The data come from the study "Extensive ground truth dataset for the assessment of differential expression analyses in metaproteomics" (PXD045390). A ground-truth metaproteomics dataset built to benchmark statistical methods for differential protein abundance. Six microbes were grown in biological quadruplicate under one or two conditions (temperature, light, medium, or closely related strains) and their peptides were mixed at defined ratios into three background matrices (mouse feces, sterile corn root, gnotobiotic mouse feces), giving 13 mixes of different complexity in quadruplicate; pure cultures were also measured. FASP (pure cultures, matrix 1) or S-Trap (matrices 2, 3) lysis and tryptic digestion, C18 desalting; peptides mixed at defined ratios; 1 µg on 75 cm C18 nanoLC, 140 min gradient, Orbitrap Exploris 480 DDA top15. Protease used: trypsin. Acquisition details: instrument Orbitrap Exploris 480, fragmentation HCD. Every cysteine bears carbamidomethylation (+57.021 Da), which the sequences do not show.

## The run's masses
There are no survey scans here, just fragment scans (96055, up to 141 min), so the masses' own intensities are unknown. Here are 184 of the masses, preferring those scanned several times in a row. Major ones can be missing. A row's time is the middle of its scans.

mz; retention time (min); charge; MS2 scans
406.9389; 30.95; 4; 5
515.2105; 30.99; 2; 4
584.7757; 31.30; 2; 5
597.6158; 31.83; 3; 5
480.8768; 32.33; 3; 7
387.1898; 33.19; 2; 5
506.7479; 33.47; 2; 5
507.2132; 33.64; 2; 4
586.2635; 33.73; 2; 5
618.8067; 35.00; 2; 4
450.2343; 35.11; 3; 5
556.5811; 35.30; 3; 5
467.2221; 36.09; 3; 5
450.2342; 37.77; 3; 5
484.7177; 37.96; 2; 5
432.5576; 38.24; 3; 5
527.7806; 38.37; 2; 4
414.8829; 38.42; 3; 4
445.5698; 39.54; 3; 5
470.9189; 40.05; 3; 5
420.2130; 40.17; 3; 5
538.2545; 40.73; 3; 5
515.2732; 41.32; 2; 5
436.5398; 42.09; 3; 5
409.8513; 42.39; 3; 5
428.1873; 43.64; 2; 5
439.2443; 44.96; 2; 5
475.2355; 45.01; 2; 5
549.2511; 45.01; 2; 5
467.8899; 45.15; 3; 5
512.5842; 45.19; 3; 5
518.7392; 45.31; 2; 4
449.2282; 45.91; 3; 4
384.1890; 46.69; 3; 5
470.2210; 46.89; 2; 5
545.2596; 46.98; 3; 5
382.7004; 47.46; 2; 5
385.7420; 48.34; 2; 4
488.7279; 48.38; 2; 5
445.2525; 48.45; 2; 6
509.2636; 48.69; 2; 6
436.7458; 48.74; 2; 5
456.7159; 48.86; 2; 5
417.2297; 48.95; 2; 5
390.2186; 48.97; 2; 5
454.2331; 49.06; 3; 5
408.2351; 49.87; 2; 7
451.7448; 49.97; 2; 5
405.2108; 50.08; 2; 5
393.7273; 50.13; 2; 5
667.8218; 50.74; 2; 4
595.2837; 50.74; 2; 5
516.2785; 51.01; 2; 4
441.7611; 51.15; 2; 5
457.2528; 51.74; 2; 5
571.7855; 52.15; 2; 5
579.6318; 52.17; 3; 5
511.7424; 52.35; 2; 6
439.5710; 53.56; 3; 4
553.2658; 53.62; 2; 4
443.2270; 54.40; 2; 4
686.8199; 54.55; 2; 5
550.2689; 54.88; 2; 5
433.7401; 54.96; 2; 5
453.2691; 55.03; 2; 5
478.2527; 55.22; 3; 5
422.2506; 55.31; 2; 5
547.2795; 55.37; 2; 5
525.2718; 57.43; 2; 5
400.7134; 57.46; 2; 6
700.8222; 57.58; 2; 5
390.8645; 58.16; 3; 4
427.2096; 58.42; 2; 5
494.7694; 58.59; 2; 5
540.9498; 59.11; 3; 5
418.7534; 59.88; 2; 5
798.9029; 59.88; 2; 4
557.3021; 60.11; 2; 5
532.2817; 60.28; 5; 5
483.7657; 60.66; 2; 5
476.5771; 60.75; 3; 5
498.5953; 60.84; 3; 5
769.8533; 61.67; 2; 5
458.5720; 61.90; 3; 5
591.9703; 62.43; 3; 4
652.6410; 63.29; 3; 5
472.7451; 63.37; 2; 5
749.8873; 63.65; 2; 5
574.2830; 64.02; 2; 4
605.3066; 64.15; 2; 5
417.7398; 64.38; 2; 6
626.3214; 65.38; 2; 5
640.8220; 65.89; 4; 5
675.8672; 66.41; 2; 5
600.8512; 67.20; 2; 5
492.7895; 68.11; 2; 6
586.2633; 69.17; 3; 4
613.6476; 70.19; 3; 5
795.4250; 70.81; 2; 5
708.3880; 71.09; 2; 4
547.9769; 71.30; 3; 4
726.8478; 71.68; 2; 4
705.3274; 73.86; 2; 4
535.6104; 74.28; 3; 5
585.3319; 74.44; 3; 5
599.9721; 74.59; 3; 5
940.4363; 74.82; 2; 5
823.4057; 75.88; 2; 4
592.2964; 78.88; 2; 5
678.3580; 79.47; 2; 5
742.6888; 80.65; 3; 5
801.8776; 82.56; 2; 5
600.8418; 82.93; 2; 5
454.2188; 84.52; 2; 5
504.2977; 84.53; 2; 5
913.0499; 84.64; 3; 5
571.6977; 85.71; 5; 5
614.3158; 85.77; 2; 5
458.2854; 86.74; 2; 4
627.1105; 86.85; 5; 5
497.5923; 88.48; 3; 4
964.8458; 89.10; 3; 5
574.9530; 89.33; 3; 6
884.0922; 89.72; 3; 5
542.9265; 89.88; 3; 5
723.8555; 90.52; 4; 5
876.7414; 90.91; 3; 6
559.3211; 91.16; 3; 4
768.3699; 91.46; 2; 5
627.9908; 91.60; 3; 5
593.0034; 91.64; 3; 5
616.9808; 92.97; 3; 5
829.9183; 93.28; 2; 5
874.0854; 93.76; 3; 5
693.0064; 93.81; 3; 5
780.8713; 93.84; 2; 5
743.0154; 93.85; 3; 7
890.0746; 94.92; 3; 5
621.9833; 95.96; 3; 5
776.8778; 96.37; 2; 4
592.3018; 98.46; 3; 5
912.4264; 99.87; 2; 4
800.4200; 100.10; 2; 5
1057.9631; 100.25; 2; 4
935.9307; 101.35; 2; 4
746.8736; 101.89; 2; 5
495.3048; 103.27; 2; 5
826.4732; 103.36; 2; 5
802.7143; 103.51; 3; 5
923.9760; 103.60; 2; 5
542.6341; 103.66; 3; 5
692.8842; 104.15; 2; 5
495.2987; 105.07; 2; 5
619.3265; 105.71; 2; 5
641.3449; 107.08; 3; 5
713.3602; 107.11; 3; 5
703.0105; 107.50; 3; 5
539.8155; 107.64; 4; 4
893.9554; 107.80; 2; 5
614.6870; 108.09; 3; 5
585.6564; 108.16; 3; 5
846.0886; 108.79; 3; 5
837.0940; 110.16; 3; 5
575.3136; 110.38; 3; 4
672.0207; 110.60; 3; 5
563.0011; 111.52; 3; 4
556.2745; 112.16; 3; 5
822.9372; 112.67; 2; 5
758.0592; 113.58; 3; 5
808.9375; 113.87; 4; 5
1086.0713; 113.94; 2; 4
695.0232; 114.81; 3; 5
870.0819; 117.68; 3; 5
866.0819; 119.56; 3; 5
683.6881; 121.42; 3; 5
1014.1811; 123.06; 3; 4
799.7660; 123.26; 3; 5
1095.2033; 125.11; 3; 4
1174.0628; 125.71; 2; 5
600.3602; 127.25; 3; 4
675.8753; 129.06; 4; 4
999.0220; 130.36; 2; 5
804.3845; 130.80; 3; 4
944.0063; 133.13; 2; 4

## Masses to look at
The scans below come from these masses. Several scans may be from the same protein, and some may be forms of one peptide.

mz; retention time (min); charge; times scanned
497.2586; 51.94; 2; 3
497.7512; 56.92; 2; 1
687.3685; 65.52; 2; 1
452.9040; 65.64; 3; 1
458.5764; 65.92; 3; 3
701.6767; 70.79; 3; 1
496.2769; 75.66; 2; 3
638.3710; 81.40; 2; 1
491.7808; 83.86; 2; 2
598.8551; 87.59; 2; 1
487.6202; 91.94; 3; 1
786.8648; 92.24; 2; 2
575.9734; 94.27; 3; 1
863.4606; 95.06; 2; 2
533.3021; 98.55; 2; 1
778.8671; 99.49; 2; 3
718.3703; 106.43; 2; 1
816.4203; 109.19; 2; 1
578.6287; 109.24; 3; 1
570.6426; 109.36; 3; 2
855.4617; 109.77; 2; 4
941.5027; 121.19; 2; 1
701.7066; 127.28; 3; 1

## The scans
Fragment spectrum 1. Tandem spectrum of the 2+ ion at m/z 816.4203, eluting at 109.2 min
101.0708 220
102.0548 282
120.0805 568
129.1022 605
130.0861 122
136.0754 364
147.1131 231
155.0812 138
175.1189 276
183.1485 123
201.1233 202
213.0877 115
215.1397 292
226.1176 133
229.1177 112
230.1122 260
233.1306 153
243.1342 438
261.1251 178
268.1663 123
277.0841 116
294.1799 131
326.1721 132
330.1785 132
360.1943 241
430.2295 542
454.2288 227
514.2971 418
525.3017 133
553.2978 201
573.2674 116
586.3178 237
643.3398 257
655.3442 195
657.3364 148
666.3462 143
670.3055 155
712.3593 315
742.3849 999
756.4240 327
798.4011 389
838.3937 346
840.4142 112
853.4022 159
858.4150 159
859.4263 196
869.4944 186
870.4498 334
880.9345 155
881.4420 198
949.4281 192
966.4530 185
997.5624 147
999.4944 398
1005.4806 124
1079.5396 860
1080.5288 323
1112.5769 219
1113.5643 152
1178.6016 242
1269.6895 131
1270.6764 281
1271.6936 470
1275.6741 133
Ions assigned: 101.0708: Imm-Q | 120.0805: Imm-F | 129.1022: y1-18 | 130.0861: y1-17 | 147.1131: y1 | 268.1663: internal GPL | 454.2288: b5 | 525.3017: a6 | 553.2978: b6 | 666.3462: y6 | 838.3937: y8 | 949.4281: y9-17 | 966.4530: y9 | 1079.5396: y10 | 1178.6016: y11
Possible identities:
- ADGPLVLQGDN[+0.9840]GFSLK (80%)

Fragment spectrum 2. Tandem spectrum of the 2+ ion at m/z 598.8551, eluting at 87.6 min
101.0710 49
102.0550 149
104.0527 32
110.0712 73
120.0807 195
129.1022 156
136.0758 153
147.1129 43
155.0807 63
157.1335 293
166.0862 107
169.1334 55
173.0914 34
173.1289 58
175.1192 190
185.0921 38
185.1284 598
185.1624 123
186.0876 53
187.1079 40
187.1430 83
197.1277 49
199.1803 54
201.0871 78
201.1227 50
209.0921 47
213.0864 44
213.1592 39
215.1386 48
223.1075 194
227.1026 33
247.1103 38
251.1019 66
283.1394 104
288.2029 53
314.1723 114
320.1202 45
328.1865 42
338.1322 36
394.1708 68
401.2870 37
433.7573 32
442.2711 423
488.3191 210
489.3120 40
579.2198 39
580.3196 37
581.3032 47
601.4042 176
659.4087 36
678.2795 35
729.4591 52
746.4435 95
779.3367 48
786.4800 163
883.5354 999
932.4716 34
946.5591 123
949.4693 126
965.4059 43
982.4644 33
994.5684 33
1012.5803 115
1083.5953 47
Ions assigned: 101.0710: Imm-Q | 102.0550: Imm-E | 155.0807: internal PG | 157.1335: a2 | 173.0914: internal AE-28 | 173.1289: internal LS-28 | 175.1192: y1 | 185.1284: b2 | 186.0876: internal GQ | 201.0871: internal AE | 201.1227: internal LS | 209.0921: internal EP-18 | 227.1026: internal EP | 283.1394: internal PGQ | 288.2029: y2 | 314.1723: b3 | 401.2870: y3 | 433.7573: y8-17(2+) | 442.2711: y8(2+) | 488.3191: y4 | 601.4042: y5 | 729.4591: y6 | 786.4800: y7 | 883.5354: y8 | 994.5684: y9-18 | 1012.5803: y9
Possible identities:
- LAEPGQLSLLR (99%)

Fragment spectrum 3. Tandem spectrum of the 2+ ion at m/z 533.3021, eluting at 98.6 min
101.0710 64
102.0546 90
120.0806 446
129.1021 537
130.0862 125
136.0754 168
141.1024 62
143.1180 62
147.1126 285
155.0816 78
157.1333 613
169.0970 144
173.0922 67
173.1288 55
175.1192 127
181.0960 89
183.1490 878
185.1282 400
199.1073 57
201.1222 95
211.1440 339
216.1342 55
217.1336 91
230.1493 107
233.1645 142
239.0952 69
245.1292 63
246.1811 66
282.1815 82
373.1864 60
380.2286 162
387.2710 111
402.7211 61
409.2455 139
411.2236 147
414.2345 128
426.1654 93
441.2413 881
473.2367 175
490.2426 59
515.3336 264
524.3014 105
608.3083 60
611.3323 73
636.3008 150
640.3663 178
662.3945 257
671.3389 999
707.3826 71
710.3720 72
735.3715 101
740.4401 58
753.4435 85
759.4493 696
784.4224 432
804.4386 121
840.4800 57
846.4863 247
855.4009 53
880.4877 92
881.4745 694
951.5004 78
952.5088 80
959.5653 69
Ions assigned: 120.0806: Imm-F | 129.1021: y1-18 | 130.0862: y1-17 | 136.0754: Imm-Y | 141.1024: internal AP-28 | 147.1126: y1 | 157.1333: a2 | 169.0970: internal AP | 183.1490: internal PI-28 | 185.1282: b2 | 211.1440: internal PI | 246.1811: y2 | 282.1815: b3 | 409.2455: y3 | 426.1654: internal FDY | 441.2413: y7(2+) | 473.2367: internal PIFD | 524.3014: p-18(2+) | 636.3008: internal PIFDY | 671.3389: y5 | 735.3715: internal PIFDYV | 784.4224: y6 | 881.4745: y7 | 952.5088: y8
Possible identities:
- LAPIFDYVK (99%)
Further peaks fit a co-eluting peptide: TKPALELSPFQLVR [z=3] - 175.1192: y1 | 230.1493: b2 | 387.2710: y3 | 640.3663: b6 | 662.3945: y5 | 759.4493: y6 | 840.4800: b8 | 846.4863: y7 | 959.5653: y8

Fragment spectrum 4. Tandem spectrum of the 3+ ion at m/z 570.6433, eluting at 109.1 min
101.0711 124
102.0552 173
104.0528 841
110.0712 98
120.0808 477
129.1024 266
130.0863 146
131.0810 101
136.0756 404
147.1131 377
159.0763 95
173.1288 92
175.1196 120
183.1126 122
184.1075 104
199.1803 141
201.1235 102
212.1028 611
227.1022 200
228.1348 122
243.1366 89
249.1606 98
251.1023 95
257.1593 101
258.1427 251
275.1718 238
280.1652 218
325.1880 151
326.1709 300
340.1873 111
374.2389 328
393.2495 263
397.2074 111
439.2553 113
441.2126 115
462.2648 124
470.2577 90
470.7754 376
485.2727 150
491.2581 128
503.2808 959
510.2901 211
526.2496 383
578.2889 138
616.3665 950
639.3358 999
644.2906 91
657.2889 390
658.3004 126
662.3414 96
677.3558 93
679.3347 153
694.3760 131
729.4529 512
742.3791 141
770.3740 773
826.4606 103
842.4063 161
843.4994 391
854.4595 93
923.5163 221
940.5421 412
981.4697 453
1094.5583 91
Ions assigned: 101.0711: Imm-Q | 102.0552: Imm-E | 104.0528: Imm-M | 129.1024: y1-18 | 130.0863: y1-17 | 147.1131: y1 | 184.1075: internal PN-28 | 212.1028: internal PN | 227.1022: internal PE | 228.1348: internal NL | 243.1366: y4-18(2+) | 257.1593: y2-18 | 258.1427: y2-17 | 275.1718: y2 | 325.1880: internal PNL | 326.1709: internal PEV | 340.1873: b3 | 374.2389: y3 | 397.2074: internal PEVA | 439.2553: b4 | 462.2648: y8-17(2+) | 470.2577: internal NLIE | 470.7754: y8(2+) | 485.2727: y4-18 | 503.2808: y4 | 510.2901: b5 | 526.2496: internal PEVAE | 616.3665: y5 | 639.3358: b6 | 657.2889: internal PEVAEM | 677.3558: y12-17(2+) | 729.4529: y6 | 742.3791: a7 | 770.3740: b7 | 826.4606: y7-17 | 843.4994: y7 | 923.5163: y8-17 | 940.5421: y8 | 981.4697: b9 | 1094.5583: b10
Possible identities:
- IPEVAEMPNLIEVQK (99%)

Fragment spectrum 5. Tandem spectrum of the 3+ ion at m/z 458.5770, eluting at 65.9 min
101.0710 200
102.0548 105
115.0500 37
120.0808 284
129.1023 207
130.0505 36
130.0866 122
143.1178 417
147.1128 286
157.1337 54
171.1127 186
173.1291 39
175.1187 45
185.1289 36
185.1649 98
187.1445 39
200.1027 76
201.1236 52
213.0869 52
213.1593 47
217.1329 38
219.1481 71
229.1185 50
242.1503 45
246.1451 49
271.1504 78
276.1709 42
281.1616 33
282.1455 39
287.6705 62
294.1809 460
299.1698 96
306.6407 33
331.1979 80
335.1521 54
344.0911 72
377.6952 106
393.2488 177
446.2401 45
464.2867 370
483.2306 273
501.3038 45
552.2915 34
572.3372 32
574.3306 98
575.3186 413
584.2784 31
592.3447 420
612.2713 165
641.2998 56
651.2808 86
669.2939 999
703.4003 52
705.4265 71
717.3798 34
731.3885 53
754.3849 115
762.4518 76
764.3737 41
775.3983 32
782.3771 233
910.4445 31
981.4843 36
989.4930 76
Ions assigned: 101.0710: Imm-Q | 102.0548: Imm-E | 115.0500: b2 | 120.0808: Imm-F | 129.1023: y1-18 | 130.0866: y1-17 | 143.1178: internal GL-28 | 147.1128: y1 | 171.1127: internal GL | 200.1027: internal QA | 213.0869: internal PD | 242.1503: internal LQ | 271.1504: b3 | 276.1709: y2-18 | 294.1809: y2 | 299.1698: internal GLQ | 306.6407: b6(2+) | 335.1521: b7(2+) | 393.2488: y3 | 446.2401: internal QAVF | 464.2867: y4 | 483.2306: b5 | 552.2915: y10(2+) | 575.3186: y5-17 | 584.2784: a6 | 592.3447: y5 | 612.2713: b6 | 641.2998: a7 | 651.2808: b7-18 | 669.2939: b7 | 705.4265: y6 | 754.3849: a8 | 762.4518: y7 | 764.3737: b8-18 | 782.3771: b8 | 910.4445: b9 | 981.4843: b10 | 989.4930: y9-17
Possible identities:
- GGRPDEGLQAVFK (99%)

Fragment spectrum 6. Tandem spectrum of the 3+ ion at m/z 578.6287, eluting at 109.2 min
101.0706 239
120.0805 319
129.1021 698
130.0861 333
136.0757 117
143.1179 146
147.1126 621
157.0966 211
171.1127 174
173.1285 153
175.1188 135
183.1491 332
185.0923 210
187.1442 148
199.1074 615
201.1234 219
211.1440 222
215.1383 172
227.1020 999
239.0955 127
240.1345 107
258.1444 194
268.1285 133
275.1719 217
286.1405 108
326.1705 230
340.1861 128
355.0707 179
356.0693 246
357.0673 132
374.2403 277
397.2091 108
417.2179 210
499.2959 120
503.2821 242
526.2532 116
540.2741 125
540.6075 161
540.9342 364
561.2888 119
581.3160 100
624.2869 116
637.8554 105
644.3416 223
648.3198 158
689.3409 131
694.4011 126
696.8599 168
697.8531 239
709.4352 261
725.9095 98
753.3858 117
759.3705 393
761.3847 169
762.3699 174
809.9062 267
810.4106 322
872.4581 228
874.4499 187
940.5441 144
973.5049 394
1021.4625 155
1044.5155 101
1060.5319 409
Ions assigned: -
Possible identities: no confident match

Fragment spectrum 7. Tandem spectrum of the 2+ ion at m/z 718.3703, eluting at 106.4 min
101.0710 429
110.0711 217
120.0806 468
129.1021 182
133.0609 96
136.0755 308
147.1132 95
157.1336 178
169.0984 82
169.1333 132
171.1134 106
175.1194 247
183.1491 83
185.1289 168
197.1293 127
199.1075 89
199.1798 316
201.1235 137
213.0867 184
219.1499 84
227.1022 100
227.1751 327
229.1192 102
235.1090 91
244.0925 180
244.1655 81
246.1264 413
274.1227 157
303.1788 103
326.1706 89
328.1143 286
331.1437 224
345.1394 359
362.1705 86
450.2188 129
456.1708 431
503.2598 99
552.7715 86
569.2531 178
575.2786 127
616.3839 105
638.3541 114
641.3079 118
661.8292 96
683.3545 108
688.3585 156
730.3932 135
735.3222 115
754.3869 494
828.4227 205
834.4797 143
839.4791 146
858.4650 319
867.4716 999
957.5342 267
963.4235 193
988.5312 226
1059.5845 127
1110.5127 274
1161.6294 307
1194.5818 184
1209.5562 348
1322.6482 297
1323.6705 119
Ions assigned: 120.0806: Imm-F | 129.1021: y1-18 | 147.1132: y1 | 199.1798: a2 | 201.1235: y2-17 | 227.1751: b2 | 345.1394: internal DTGA | 362.1705: internal VFD | 661.8292: y12(2+) | 735.3222: y7 | 963.4235: y9 | 1110.5127: y10 | 1209.5562: y11 | 1322.6482: y12
Possible identities:
- LIVFDIDEDTGAK (99%)
Further peaks fit a co-eluting peptide: CIGFVGLLGADNAK [z=2] - 274.1227: b2 | 331.1437: b3 | 575.2786: y6 | 688.3585: y7 | 858.4650: y9 | 957.5342: y10 | 988.5312: b10 | 1161.6294: y12

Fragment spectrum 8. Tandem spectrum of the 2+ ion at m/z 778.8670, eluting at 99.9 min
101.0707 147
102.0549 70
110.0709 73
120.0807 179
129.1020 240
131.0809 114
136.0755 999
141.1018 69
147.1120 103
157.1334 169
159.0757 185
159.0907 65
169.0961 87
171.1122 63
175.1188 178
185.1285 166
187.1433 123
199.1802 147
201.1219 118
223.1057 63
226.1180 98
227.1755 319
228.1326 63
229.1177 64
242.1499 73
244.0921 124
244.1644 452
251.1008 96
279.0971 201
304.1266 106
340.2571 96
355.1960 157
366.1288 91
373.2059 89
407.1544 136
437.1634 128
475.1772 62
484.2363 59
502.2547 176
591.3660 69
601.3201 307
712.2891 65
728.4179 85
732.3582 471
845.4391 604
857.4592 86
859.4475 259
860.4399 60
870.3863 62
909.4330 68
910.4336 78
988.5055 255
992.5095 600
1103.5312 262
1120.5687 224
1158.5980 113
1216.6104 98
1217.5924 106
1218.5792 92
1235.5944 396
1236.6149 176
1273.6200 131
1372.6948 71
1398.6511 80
Ions assigned: 101.0707: Imm-Q | 102.0549: Imm-E | 120.0807: Imm-F | 129.1020: y1-18 | 131.0809: a2 | 136.0755: Imm-Y | 147.1120: y1 | 159.0757: b2 | 201.1219: internal VE-28 | 223.1057: internal SY-28 | 229.1177: internal VE | 244.0921: internal DQ | 244.1644: y2 | 251.1008: internal SY | 279.0971: internal YD | 304.1266: b3-18 | 355.1960: y3-18 | 366.1288: internal SYD | 373.2059: y3 | 407.1544: internal YDQ | 437.1634: b4 | 484.2363: y4-18 | 502.2547: y4 | 601.3201: y5 | 712.2891: b6 | 732.3582: y6 | 845.4391: y7 | 992.5095: y8 | 1103.5312: y9-17 | 1120.5687: y9 | 1217.5924: y10-18 | 1218.5792: y10-17 | 1235.5944: y10 | 1398.6511: y11
Possible identities:
- ASYDQFLMVEEPK (99%)

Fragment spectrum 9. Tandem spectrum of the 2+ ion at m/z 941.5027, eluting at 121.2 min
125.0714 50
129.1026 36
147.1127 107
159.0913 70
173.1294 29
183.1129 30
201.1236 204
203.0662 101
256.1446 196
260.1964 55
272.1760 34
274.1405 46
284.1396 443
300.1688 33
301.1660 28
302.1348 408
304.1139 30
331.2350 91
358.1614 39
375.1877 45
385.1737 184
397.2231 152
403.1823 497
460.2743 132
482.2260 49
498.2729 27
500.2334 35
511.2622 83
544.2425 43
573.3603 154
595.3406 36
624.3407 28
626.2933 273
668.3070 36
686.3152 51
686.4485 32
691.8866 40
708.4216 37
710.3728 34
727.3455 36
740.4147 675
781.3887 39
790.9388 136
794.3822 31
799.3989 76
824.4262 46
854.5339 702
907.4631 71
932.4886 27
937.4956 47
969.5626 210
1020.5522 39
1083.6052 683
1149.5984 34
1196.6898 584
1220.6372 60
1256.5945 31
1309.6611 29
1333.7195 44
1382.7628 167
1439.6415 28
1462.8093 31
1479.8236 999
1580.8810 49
Ions assigned: 129.1026: y1-18 | 147.1127: y1 | 159.0913: Imm-W | 173.1294: internal VT-28 | 183.1129: internal VT-18 | 201.1236: internal VT | 203.0662: b2 | 256.1446: internal PW-28 | 260.1964: y2 | 272.1760: internal WL-28 | 274.1405: a3 | 284.1396: internal PW | 300.1688: internal WL | 302.1348: b3 | 331.2350: y3 | 375.1877: a4 | 385.1737: b4-18 | 397.2231: internal PWL | 403.1823: b4 | 460.2743: y4 | 482.2260: b5-18 | 498.2729: internal TPWL | 500.2334: b5 | 573.3603: y5 | 626.2933: internal PWLND | 668.3070: b6-18 | 686.3152: b6 | 686.4485: y6 | 691.8866: y12(2+) | 740.4147: y13(2+) | 781.3887: b7-18 | 790.9388: y14(2+) | 799.3989: b7 | 854.5339: y8 | 932.4886: p-18(2+) | 969.5626: y9 | 1083.6052: y10 | 1196.6898: y11 | 1382.7628: y12 | 1479.8236: y13 | 1580.8810: y14
Possible identities:
- SDVTPWLNDPAIIEAIK (99%)

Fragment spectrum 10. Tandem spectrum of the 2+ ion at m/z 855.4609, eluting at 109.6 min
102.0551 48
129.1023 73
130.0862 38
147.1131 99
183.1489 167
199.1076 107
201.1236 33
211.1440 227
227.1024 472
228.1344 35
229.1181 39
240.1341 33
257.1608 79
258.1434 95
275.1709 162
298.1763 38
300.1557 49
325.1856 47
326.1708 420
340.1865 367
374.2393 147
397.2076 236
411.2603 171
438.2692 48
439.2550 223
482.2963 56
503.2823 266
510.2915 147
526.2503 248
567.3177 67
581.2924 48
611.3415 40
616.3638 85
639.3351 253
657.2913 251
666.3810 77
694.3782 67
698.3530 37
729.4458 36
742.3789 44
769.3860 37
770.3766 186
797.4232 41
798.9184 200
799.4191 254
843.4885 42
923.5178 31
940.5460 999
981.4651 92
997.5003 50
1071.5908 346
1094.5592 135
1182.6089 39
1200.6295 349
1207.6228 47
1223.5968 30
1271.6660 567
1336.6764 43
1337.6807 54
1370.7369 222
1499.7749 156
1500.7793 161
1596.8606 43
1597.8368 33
The same neutral mass as scan 4, at another charge and at about the same time. The peaks in common include that scan's y1, y2, y3, y4, y5, y6, y7 and y8.
Ions assigned: 102.0551: Imm-E | 129.1023: y1-18 | 130.0862: y1-17 | 147.1131: y1 | 183.1489: a2 | 199.1076: internal PE-28 | 201.1236: internal EV-28 | 211.1440: b2 | 227.1024: internal PE | 228.1344: internal NL | 229.1181: internal EV | 257.1608: y2-18 | 258.1434: y2-17 | 275.1709: y2 | 300.1557: internal EVA | 325.1856: internal PNL | 326.1708: internal PEV | 340.1865: b3 | 374.2393: y3 | 397.2076: internal PEVA | 411.2603: a4 | 438.2692: internal PNLI | 439.2550: b4 | 482.2963: a5 | 503.2823: y4 | 510.2915: b5 | 526.2503: internal PEVAE | 567.3177: internal PNLIE | 611.3415: a6 | 616.3638: y5 | 639.3351: b6 | 657.2913: internal PEVAEM | 666.3810: internal PNLIEV | 729.4458: y6 | 742.3789: a7 | 770.3766: b7 | 798.9184: y14(2+) | 799.4191: y14(2+) 13C | 843.4885: y7 | 923.5178: y8-17 | 940.5460: y8 | 981.4651: b9 | 1071.5908: y9 | 1094.5592: b10 | 1182.6089: y10-18 | 1200.6295: y10 | 1271.6660: y11 | 1336.6764: b12 | 1337.6807: b12 13C | 1370.7369: y12 | 1499.7749: y13 | 1500.7793: y13 13C
Possible identities:
- IPEVAEMPNLIEVQK (99%)

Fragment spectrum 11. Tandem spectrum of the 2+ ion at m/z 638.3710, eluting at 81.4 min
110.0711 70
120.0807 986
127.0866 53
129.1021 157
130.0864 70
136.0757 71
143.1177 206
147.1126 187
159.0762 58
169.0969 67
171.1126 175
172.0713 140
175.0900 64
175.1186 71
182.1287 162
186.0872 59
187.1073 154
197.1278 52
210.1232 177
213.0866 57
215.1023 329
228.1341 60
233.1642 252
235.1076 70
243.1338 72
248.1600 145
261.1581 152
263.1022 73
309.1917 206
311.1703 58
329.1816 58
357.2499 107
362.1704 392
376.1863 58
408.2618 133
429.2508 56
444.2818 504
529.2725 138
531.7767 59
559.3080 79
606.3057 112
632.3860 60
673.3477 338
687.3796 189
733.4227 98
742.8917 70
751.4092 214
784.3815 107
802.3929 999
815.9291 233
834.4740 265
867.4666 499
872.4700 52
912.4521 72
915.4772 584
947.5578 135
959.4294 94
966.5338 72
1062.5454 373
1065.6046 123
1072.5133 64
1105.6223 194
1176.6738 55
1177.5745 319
Ions assigned: 120.0807: Imm-F | 129.1021: y1-18 | 130.0864: y1-17 | 143.1177: a2 | 147.1126: y1 | 171.1126: b2 | 210.1232: b3-18 | 228.1341: b3 | 311.1703: b4-18 | 329.1816: b4 | 357.2499: y3 | 733.4227: y7 | 834.4740: y8 | 947.5578: y9 | 1105.6223: y11
Possible identities:
- VAGTITTFGAPIK (99%)
Further peaks fit a co-eluting peptide: VDFLENDPVTK [z=2] - 215.1023: b2 | 248.1600: y2 | 362.1704: b3 | 444.2818: y4 | 559.3080: y5 | 673.3477: y6 | 802.3929: y7 | 915.4772: y8 | 1062.5454: y9 | 1177.5745: y10

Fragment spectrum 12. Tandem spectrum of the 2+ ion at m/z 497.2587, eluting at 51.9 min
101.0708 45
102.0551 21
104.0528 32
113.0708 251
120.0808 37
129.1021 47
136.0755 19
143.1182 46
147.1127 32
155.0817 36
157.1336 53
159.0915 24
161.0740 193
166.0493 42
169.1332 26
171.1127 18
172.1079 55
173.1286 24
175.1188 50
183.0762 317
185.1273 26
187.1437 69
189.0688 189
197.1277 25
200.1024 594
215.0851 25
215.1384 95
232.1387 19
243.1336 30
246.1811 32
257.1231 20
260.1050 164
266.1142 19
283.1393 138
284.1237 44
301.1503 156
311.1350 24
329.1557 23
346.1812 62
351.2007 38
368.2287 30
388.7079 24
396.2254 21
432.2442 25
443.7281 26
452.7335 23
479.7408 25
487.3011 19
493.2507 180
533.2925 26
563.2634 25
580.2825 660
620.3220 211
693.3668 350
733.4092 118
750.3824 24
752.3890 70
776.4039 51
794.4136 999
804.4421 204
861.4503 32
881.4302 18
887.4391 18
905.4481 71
Ions assigned: 101.0708: Imm-Q | 120.0808: Imm-F | 172.1079: a2 | 175.1188: y1 | 183.0762: b2-17 | 187.1437: internal TL-28 | 197.1277: internal TL-18 | 200.1024: b2 | 215.1384: internal TL | 232.1387: y2 | 283.1393: b3-18 | 284.1237: b3-17 | 301.1503: b3 | 329.1557: y3-17 | 346.1812: y3 | 388.7079: y7-18(2+) | 396.2254: b4-18 | 452.7335: y8-18(2+) | 493.2507: y4 | 580.2825: y5 | 693.3668: y6 | 776.4039: y7-18 | 794.4136: y7 | 905.4481: y8-17
Possible identities:
- AQTLSFNGR (99%)
Further peaks fit a co-eluting peptide: GMALSTGEVK [z=2] - 147.1127: y1 | 189.0688: b2 | 246.1811: y2 | 260.1050: b3 | 432.2442: y4 | 533.2925: y5 | 620.3220: y6 | 733.4092: y7 | 804.4421: y8

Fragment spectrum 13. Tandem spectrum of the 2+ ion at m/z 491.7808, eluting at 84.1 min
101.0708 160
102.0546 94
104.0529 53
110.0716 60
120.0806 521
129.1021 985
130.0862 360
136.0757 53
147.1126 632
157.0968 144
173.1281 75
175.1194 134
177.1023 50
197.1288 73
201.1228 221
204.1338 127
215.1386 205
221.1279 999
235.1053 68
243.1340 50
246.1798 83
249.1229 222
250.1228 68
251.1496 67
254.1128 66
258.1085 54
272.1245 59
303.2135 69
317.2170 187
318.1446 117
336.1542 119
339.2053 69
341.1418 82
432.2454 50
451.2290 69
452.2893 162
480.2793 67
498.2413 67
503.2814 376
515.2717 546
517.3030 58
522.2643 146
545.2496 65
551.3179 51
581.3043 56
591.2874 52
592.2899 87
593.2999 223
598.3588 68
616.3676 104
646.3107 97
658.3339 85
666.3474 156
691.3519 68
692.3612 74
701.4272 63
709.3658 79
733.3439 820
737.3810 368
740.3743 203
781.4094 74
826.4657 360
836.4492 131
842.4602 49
Ions assigned: 101.0708: Imm-Q | 102.0546: Imm-E | 129.1021: y1-18 | 130.0862: y1-17 | 147.1126: y1 | 254.1128: b2 | 339.2053: a3 | 452.2893: a4 | 480.2793: b4 | 503.2814: y4 | 598.3588: y5-18 | 616.3676: y5 | 826.4657: y7-17 | 836.4492: b7
Possible identities:
- [+42.0106]-PNLIEVQK (25%)
- [+42.0106]-PNLIEQVK (20%)
The peaks leave doubt about the order of one residue pair.
Further peaks fit a co-eluting peptide: TFSMPGWR [z=2] - 175.1194: y1 | 249.1229: b2 | 336.1542: b3 | 515.2717: y4 | 646.3107: y5 | 733.3439: y6

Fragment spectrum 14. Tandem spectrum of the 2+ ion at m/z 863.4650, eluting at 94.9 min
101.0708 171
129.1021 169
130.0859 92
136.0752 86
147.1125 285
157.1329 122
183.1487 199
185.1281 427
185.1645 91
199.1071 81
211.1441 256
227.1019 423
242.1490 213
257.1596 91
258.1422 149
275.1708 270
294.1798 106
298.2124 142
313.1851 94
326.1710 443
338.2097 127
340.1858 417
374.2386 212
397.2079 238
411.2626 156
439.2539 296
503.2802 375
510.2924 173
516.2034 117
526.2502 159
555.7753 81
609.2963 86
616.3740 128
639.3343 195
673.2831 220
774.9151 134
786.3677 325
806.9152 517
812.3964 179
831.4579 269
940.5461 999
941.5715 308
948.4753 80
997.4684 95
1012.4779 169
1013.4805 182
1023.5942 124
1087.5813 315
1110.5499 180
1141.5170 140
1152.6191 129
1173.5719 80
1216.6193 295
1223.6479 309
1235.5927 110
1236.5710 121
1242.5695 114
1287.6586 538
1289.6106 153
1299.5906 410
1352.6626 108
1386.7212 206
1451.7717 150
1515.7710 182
Compared with scan 4, this peptide measures about 16.01 Da heavier. The peaks in common include scan 4's b4, b5, b6, y1, y2, y3, y4 and y8. Shifted by that mass: that scan's b7 to 786.3677, b9 to 997.4684, b10 to 1110.5499.
Ions assigned: 101.0708: Imm-Q | 129.1021: y1-18 | 130.0859: y1-17 | 147.1125: y1 | 183.1487: a2 | 199.1071: internal PE-28 | 211.1441: b2 | 227.1019: internal PE | 257.1596: y2-18 | 258.1422: y2-17 | 275.1708: y2 | 326.1710: internal PEV | 340.1858: b3 | 374.2386: y3 | 397.2079: internal PEVA | 411.2626: a4 | 439.2539: b4 | 503.2802: y4 | 510.2924: b5 | 526.2502: internal PEVAE | 639.3343: b6 | 673.2831: internal PEVAEM[+15.9949] | 774.9151: y14-64(2+) | 786.3677: b7 | 806.9152: y14(2+) | 831.4579: p-64(2+) | 940.5461: y8 | 997.4684: b9 | 1087.5813: y9 | 1110.5499: b10 | 1152.6191: y10-64 | 1216.6193: y10 | 1287.6586: y11 | 1352.6626: b12 | 1386.7212: y12 | 1451.7717: y13-64 | 1515.7710: y13
Possible identities:
- IPEVAEM[+15.9949]PNLIEVQK (90%)

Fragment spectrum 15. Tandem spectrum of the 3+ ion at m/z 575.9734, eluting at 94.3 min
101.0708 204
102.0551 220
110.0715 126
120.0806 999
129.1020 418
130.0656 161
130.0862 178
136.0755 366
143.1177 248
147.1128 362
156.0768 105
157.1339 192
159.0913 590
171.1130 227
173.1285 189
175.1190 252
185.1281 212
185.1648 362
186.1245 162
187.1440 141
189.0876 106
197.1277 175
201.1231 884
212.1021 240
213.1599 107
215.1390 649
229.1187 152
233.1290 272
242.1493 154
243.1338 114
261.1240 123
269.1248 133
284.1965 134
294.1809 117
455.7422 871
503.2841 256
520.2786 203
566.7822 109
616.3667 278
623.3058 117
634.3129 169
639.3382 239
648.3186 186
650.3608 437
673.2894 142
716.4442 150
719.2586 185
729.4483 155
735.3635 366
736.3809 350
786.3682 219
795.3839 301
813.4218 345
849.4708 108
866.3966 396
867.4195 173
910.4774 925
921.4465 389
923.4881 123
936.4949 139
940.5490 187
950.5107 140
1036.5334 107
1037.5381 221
Same neutral mass as scan 14, at another charge. The peaks in common include scan 14's b6, b7, y1, y4 and y8.
Ions assigned: 101.0708: Imm-Q | 102.0551: Imm-E | 129.1020: y1-18 | 130.0862: y1-17 | 147.1128: y1 | 503.2841: y4 | 616.3667: y5 | 639.3382: b6 | 729.4483: y6 | 786.3682: b7 | 940.5490: y8
Possible identities:
- IPEVAEM[+15.9949]PNLIEVQK (90%)

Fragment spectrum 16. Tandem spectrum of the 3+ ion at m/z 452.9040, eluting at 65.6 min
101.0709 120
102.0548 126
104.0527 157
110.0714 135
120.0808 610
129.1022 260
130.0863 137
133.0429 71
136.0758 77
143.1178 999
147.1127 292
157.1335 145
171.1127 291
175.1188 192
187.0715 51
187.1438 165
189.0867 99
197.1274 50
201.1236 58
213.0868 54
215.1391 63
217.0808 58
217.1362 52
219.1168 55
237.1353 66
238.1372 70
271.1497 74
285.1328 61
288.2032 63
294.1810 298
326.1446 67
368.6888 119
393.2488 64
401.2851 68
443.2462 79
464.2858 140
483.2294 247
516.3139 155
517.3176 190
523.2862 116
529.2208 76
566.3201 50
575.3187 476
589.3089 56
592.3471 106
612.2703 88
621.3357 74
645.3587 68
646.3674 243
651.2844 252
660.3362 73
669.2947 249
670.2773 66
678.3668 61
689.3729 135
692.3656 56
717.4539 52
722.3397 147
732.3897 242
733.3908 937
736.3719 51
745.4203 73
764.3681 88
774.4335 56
Compared with scan 5, this peptide measures about 17.02 Da lighter. Recurring here: scan 5's b3, b5, b6, b7, y1, y2, y3 and y4. Shifted by that mass: that scan's y5 to 575.3187, y7 to 745.4203.
Ions assigned: 102.0548: Imm-E | 120.0808: Imm-F | 129.1022: y1-18 | 130.0863: y1-17 | 147.1127: y1 | 197.1274: y3(2+) | 271.1497: b3 | 294.1810: y2 | 326.1446: b7-18(2+) | 393.2488: y3 | 464.2858: y4 | 483.2294: b5 | 575.3187: y5 | 612.2703: b6 | 651.2844: b7-18 | 669.2947: b7 | 745.4203: y7 | 764.3681: b8-18
Possible identities:
- GGRPDEGLQ[-17.0265]AVFK (70%)

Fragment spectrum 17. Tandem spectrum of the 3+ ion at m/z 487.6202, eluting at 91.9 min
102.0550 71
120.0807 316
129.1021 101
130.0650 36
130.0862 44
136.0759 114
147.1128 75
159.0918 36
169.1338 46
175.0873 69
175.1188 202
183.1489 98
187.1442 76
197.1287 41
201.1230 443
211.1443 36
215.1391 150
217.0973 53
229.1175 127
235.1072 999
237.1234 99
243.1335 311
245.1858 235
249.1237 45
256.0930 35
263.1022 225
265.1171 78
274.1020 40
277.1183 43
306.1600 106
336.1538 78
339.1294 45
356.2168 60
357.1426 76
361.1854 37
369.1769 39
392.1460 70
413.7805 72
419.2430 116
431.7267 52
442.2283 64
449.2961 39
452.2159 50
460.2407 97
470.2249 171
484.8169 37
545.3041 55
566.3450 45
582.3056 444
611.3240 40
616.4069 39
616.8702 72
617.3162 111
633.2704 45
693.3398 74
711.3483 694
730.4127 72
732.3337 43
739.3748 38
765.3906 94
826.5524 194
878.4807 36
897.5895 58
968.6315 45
Ions assigned: 136.0759: Imm-Y | 175.1188: y1 | 201.1230: a2 | 229.1175: b2 | 413.7805: y7(2+) | 449.2961: y8(2+) | 484.8169: y9(2+) | 566.3450: y10(2+) | 616.4069: y5 | 616.8702: y11(2+) | 826.5524: y7 | 897.5895: y8 | 968.6315: y9
Possible identities:
- DLTYAAPLKVTLR (99%)
Further peaks fit a co-eluting peptide: DFEYLMR [z=2] - 263.1022: b2 | 306.1600: y2 | 392.1460: b3 | 419.2430: y3 | 582.3056: y4 | 711.3483: y5

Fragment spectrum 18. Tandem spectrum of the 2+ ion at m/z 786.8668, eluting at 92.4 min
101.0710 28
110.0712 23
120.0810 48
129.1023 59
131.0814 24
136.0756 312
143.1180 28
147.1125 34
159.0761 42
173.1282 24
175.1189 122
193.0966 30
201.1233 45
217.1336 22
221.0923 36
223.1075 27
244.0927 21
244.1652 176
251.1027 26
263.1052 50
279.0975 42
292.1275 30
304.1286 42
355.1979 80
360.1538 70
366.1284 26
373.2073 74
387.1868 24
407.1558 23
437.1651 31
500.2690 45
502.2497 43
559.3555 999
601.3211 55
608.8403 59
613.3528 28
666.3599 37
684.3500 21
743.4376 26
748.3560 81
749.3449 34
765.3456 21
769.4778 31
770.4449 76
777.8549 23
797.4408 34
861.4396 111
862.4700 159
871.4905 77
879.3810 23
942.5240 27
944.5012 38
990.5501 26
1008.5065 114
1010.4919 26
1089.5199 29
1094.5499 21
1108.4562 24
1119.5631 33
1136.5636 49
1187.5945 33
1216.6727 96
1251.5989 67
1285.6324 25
Compared with scan 8, this peptide measures about 16.00 Da heavier. Shared peaks include that scan's b2, b4, y1, y2, y3, y4 and y5. Moved by the same mass: scan 8's y6 to 748.3560, y7 to 861.4396, y8 to 1008.5065, y9 to 1136.5636, y10 to 1251.5989.
Ions assigned: 101.0710: Imm-Q | 120.0810: Imm-F | 129.1023: y1-18 | 131.0814: a2 | 136.0756: Imm-Y | 147.1125: y1 | 159.0761: b2 | 244.1652: y2 | 304.1286: b3-18 | 355.1979: y3-18 | 366.1284: internal SYD | 373.2073: y3 | 407.1558: internal YDQ | 437.1651: b4 | 502.2497: y4 | 601.3211: y5 | 748.3560: y6 | 777.8549: p-18(2+) | 797.4408: y7-64 | 861.4396: y7 | 944.5012: y8-64 | 1008.5065: y8 | 1136.5636: y9 | 1187.5945: y10-64 | 1251.5989: y10
Possible identities:
- ASYDQFLM[+15.9949]VEEPK (99%)

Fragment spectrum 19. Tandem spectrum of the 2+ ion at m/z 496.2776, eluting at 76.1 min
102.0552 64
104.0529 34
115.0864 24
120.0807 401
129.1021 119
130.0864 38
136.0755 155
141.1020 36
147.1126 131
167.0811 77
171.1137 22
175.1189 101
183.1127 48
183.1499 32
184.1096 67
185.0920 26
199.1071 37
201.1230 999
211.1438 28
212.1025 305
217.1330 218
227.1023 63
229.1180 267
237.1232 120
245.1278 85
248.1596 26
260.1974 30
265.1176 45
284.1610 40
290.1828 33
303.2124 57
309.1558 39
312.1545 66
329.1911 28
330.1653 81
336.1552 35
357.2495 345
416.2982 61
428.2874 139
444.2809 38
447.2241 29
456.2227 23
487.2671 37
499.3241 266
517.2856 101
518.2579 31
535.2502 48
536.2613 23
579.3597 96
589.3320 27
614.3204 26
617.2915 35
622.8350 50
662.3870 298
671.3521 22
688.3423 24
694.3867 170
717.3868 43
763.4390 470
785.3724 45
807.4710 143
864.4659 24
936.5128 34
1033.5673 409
Relative to scan 17, this peptide measures about 469.30 Da lighter. Shared peaks include that scan's b2. Shifted by that mass: that scan's y5 to 147.1126 (y1 here), y7 to 357.2495 (y3 here), y8 to 428.2874 (y4 here), y9 to 499.3241 (y5 here).
Ions assigned: 129.1021: y1-18 | 130.0864: y1-17 | 136.0755: Imm-Y | 147.1126: y1 | 183.1499: internal PL-28 | 201.1230: a2 | 211.1438: internal PL | 229.1180: b2 | 237.1232: internal TY-28 | 260.1974: y2 | 265.1176: internal TY | 312.1545: b3-18 | 330.1653: b3 | 336.1552: internal TYA | 357.2495: y3 | 428.2874: y4 | 487.2671: p-18(2+) | 499.3241: y5 | 617.2915: b6-18 | 662.3870: y6 | 763.4390: y7
Possible identities:
- DLTYAAPLK (99%)
Further peaks fit a co-eluting peptide: FPPNPEIDYIKR [z=3] - 175.1189: y1 | 245.1278: b2 | 303.2124: y2 | 416.2982: y3 | 456.2227: b4 | 579.3597: y4 | 694.3867: y5 | 807.4710: y6 | 936.5128: y7 | 1033.5673: y8

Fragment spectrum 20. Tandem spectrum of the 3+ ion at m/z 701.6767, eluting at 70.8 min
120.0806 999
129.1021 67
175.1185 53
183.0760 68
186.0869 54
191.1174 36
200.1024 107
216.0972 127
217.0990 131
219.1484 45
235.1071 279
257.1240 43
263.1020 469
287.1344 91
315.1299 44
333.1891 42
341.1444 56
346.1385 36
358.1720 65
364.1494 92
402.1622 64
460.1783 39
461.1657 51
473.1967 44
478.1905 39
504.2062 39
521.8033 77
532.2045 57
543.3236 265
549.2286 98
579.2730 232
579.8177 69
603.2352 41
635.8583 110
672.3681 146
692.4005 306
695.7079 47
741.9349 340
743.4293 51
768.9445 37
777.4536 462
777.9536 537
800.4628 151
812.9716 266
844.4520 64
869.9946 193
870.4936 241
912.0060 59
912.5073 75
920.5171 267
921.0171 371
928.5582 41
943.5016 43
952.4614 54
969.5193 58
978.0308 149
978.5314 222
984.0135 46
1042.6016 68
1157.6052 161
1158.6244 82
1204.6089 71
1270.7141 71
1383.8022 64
Ions assigned: 129.1021: y1-18 | 183.0760: b2-17 | 200.1024: b2 | 287.1344: a3 | 315.1299: b3 | 672.3681: y6-17 | 952.4614: y18(2+) | 1204.6089: y11
Possible identities:
- AQDATNANLSEADIDALDKK (60%)
Further peaks fit a co-eluting peptide: FDTNAAVLIDNKKEPIGTR [z=3] - 175.1185: y1 | 263.1020: b2 | 333.1891: y3 | 364.1494: b3 | 478.1905: b4 | 543.3236: y5 | 549.2286: b5 | 800.4628: y7 | 928.5582: y8 | 1042.6016: y9 | 1270.7141: y11 | 1383.8022: y12

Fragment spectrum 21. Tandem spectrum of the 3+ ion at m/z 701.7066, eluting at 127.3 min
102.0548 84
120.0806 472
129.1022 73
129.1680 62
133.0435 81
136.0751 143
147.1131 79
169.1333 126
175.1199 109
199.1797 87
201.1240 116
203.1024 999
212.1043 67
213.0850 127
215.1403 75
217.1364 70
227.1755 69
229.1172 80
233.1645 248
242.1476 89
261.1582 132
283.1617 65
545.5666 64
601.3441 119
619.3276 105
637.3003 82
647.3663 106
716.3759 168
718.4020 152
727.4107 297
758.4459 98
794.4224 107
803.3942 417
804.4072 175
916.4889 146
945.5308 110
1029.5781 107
Ions assigned: -
Possible identities: no peptide assigned

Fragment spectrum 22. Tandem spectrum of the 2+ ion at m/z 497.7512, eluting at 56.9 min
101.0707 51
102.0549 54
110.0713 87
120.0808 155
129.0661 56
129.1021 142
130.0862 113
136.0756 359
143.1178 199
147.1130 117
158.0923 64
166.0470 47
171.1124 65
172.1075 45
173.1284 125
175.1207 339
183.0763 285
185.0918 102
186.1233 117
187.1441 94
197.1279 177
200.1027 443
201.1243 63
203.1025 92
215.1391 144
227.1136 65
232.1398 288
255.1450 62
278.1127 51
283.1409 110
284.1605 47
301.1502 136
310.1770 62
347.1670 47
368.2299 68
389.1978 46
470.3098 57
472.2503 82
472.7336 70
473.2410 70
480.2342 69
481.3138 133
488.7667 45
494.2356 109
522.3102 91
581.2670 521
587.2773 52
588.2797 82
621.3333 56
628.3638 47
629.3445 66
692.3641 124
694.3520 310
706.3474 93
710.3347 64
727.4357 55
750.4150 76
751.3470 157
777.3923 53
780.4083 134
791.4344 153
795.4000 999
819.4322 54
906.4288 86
Against scan 12, this peptide measures about 0.99 Da heavier. The peaks in common include that scan's b2, b3, y1 and y2. Moved by the same mass: that scan's y3 to 347.1670, y4 to 494.2356, y5 to 581.2670, y6 to 694.3520, y7 to 795.4000.
Ions assigned: 101.0707: Imm-Q | 120.0808: Imm-F | 158.0923: y1-17 | 172.1075: a2 | 173.1284: internal LS-28 | 175.1207: y1 | 183.0763: b2-17 | 187.1441: internal TL-28 | 197.1279: internal TL-18 | 200.1027: b2 | 201.1243: internal LS | 215.1391: internal TL | 232.1398: y2 | 283.1409: b3-18 | 301.1502: b3 | 347.1670: y3 | 389.1978: y7-18(2+) | 494.2356: y4 | 581.2670: y5 | 694.3520: y6 | 777.3923: y7-18 | 795.4000: y7 | 906.4288: y8-17
Possible identities:
- AQTLSFN[+0.9840]GR (99%)

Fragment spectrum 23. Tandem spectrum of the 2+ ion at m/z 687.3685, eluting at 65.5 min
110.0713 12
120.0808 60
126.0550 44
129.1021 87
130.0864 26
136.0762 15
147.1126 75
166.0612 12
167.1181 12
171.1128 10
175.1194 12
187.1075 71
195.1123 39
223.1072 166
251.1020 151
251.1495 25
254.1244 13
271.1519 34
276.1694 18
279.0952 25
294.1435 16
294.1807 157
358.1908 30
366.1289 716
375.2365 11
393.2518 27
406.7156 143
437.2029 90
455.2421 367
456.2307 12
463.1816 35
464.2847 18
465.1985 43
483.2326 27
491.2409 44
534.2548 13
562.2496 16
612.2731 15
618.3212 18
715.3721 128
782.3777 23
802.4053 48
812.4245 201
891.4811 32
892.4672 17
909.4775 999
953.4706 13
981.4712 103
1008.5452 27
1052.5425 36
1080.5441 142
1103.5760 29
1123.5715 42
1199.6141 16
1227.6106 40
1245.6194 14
Same neutral mass as scan 5, at another charge and at about the same time. Recurring here: scan 5's b5, b6, b8, b10, y1, y2, y3 and y4.
Ions assigned: 120.0808: Imm-F | 129.1021: y1-18 | 130.0864: y1-17 | 147.1126: y1 | 254.1244: b3-17 | 271.1519: b3 | 276.1694: y2-18 | 294.1807: y2 | 393.2518: y3 | 464.2847: y4 | 483.2326: b5 | 491.2409: b10(2+) | 612.2731: b6 | 782.3777: b8 | 891.4811: y8 | 981.4712: b10 | 1052.5425: a11 | 1080.5441: b11 | 1103.5760: y10 | 1199.6141: a12 | 1227.6106: b12
Possible identities:
- GGRPDEGLQAVFK (90%)
Further peaks fit a co-eluting peptide: SYDVPPPGGESLR [z=2] - 175.1194: y1 | 251.1020: b2 | 366.1289: b3 | 375.2365: y3 | 465.1985: b4 | 562.2496: b5 | 618.3212: y6 | 715.3721: y7 | 812.4245: y8 | 909.4775: y9 | 1008.5452: y10 | 1123.5715: y11

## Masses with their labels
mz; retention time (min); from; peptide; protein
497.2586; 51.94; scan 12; AQTLSFNGR; rpoB
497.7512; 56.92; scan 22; AQTLSFN[+0.9840]GR; rpoB
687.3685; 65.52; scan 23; GGRPDEGLQAVFK; rpoB
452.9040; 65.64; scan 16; GGRPDEGLQ[-17.0265]AVFK (uncertain); rpoB, if the peptide is right
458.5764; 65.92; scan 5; GGRPDEGLQAVFK; rpoB
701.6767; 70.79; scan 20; AQDATNANLSEADIDALDKK (uncertain); Conserved hypothetical exported protein (Q1MFV0), if the peptide is right
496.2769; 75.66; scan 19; DLTYAAPLK; rpoB
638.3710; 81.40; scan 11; VAGTITTFGAPIK; Attachment protein (Q1M8D5)
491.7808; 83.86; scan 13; [+42.0106]-PNLIEVQK (only a guess); rpoB, if the peptide is right
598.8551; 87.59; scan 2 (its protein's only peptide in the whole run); LAEPGQLSLLR; Sensor protein FixL (Q1MI37) (rests on one peptide)
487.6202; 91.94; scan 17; DLTYAAPLKVTLR; rpoB
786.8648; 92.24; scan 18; ASYDQFLM[+15.9949]VEEPK; rpoB
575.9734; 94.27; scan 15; IPEVAEM[+15.9949]PNLIEVQK; rpoB
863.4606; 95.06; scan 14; IPEVAEM[+15.9949]PNLIEVQK; rpoB
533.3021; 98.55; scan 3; LAPIFDYVK; Conserved hypothetical exported protein (Q1MFV0)
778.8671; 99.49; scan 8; ASYDQFLMVEEPK; rpoB
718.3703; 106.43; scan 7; LIVFDIDEDTGAK; rpoB
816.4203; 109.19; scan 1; ADGPLVLQGDN[+0.9840]GFSLK (uncertain); Attachment protein (Q1M8D5), if the peptide is right
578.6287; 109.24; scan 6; unlabelled; -
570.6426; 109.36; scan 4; IPEVAEMPNLIEVQK; rpoB
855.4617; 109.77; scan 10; IPEVAEMPNLIEVQK; rpoB
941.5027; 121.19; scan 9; SDVTPWLNDPAIIEAIK; Conserved hypothetical exported protein (Q1MFV0)
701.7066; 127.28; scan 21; unlabelled; -

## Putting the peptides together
- Scans 3 and 9: 2 peptides of Conserved hypothetical exported protein (RL2684, Q1MFV0, Rhizobium johnstonii). These scans cover residues 29-54 of its 193 residues. Scan 20 may belong here too.
- Scans 4, 5, 7, 8, 10, 12, 14, 15, 17, 18, 19, 22 and 23: 7 peptides of DNA-directed RNA polymerase subunit beta (rpoB, Q1MIE9, Rhizobium johnstonii). These scans cover residues 2-10, 20-60 and 95-120 of its 1379 residues. Scans 13 and 16 may belong here too.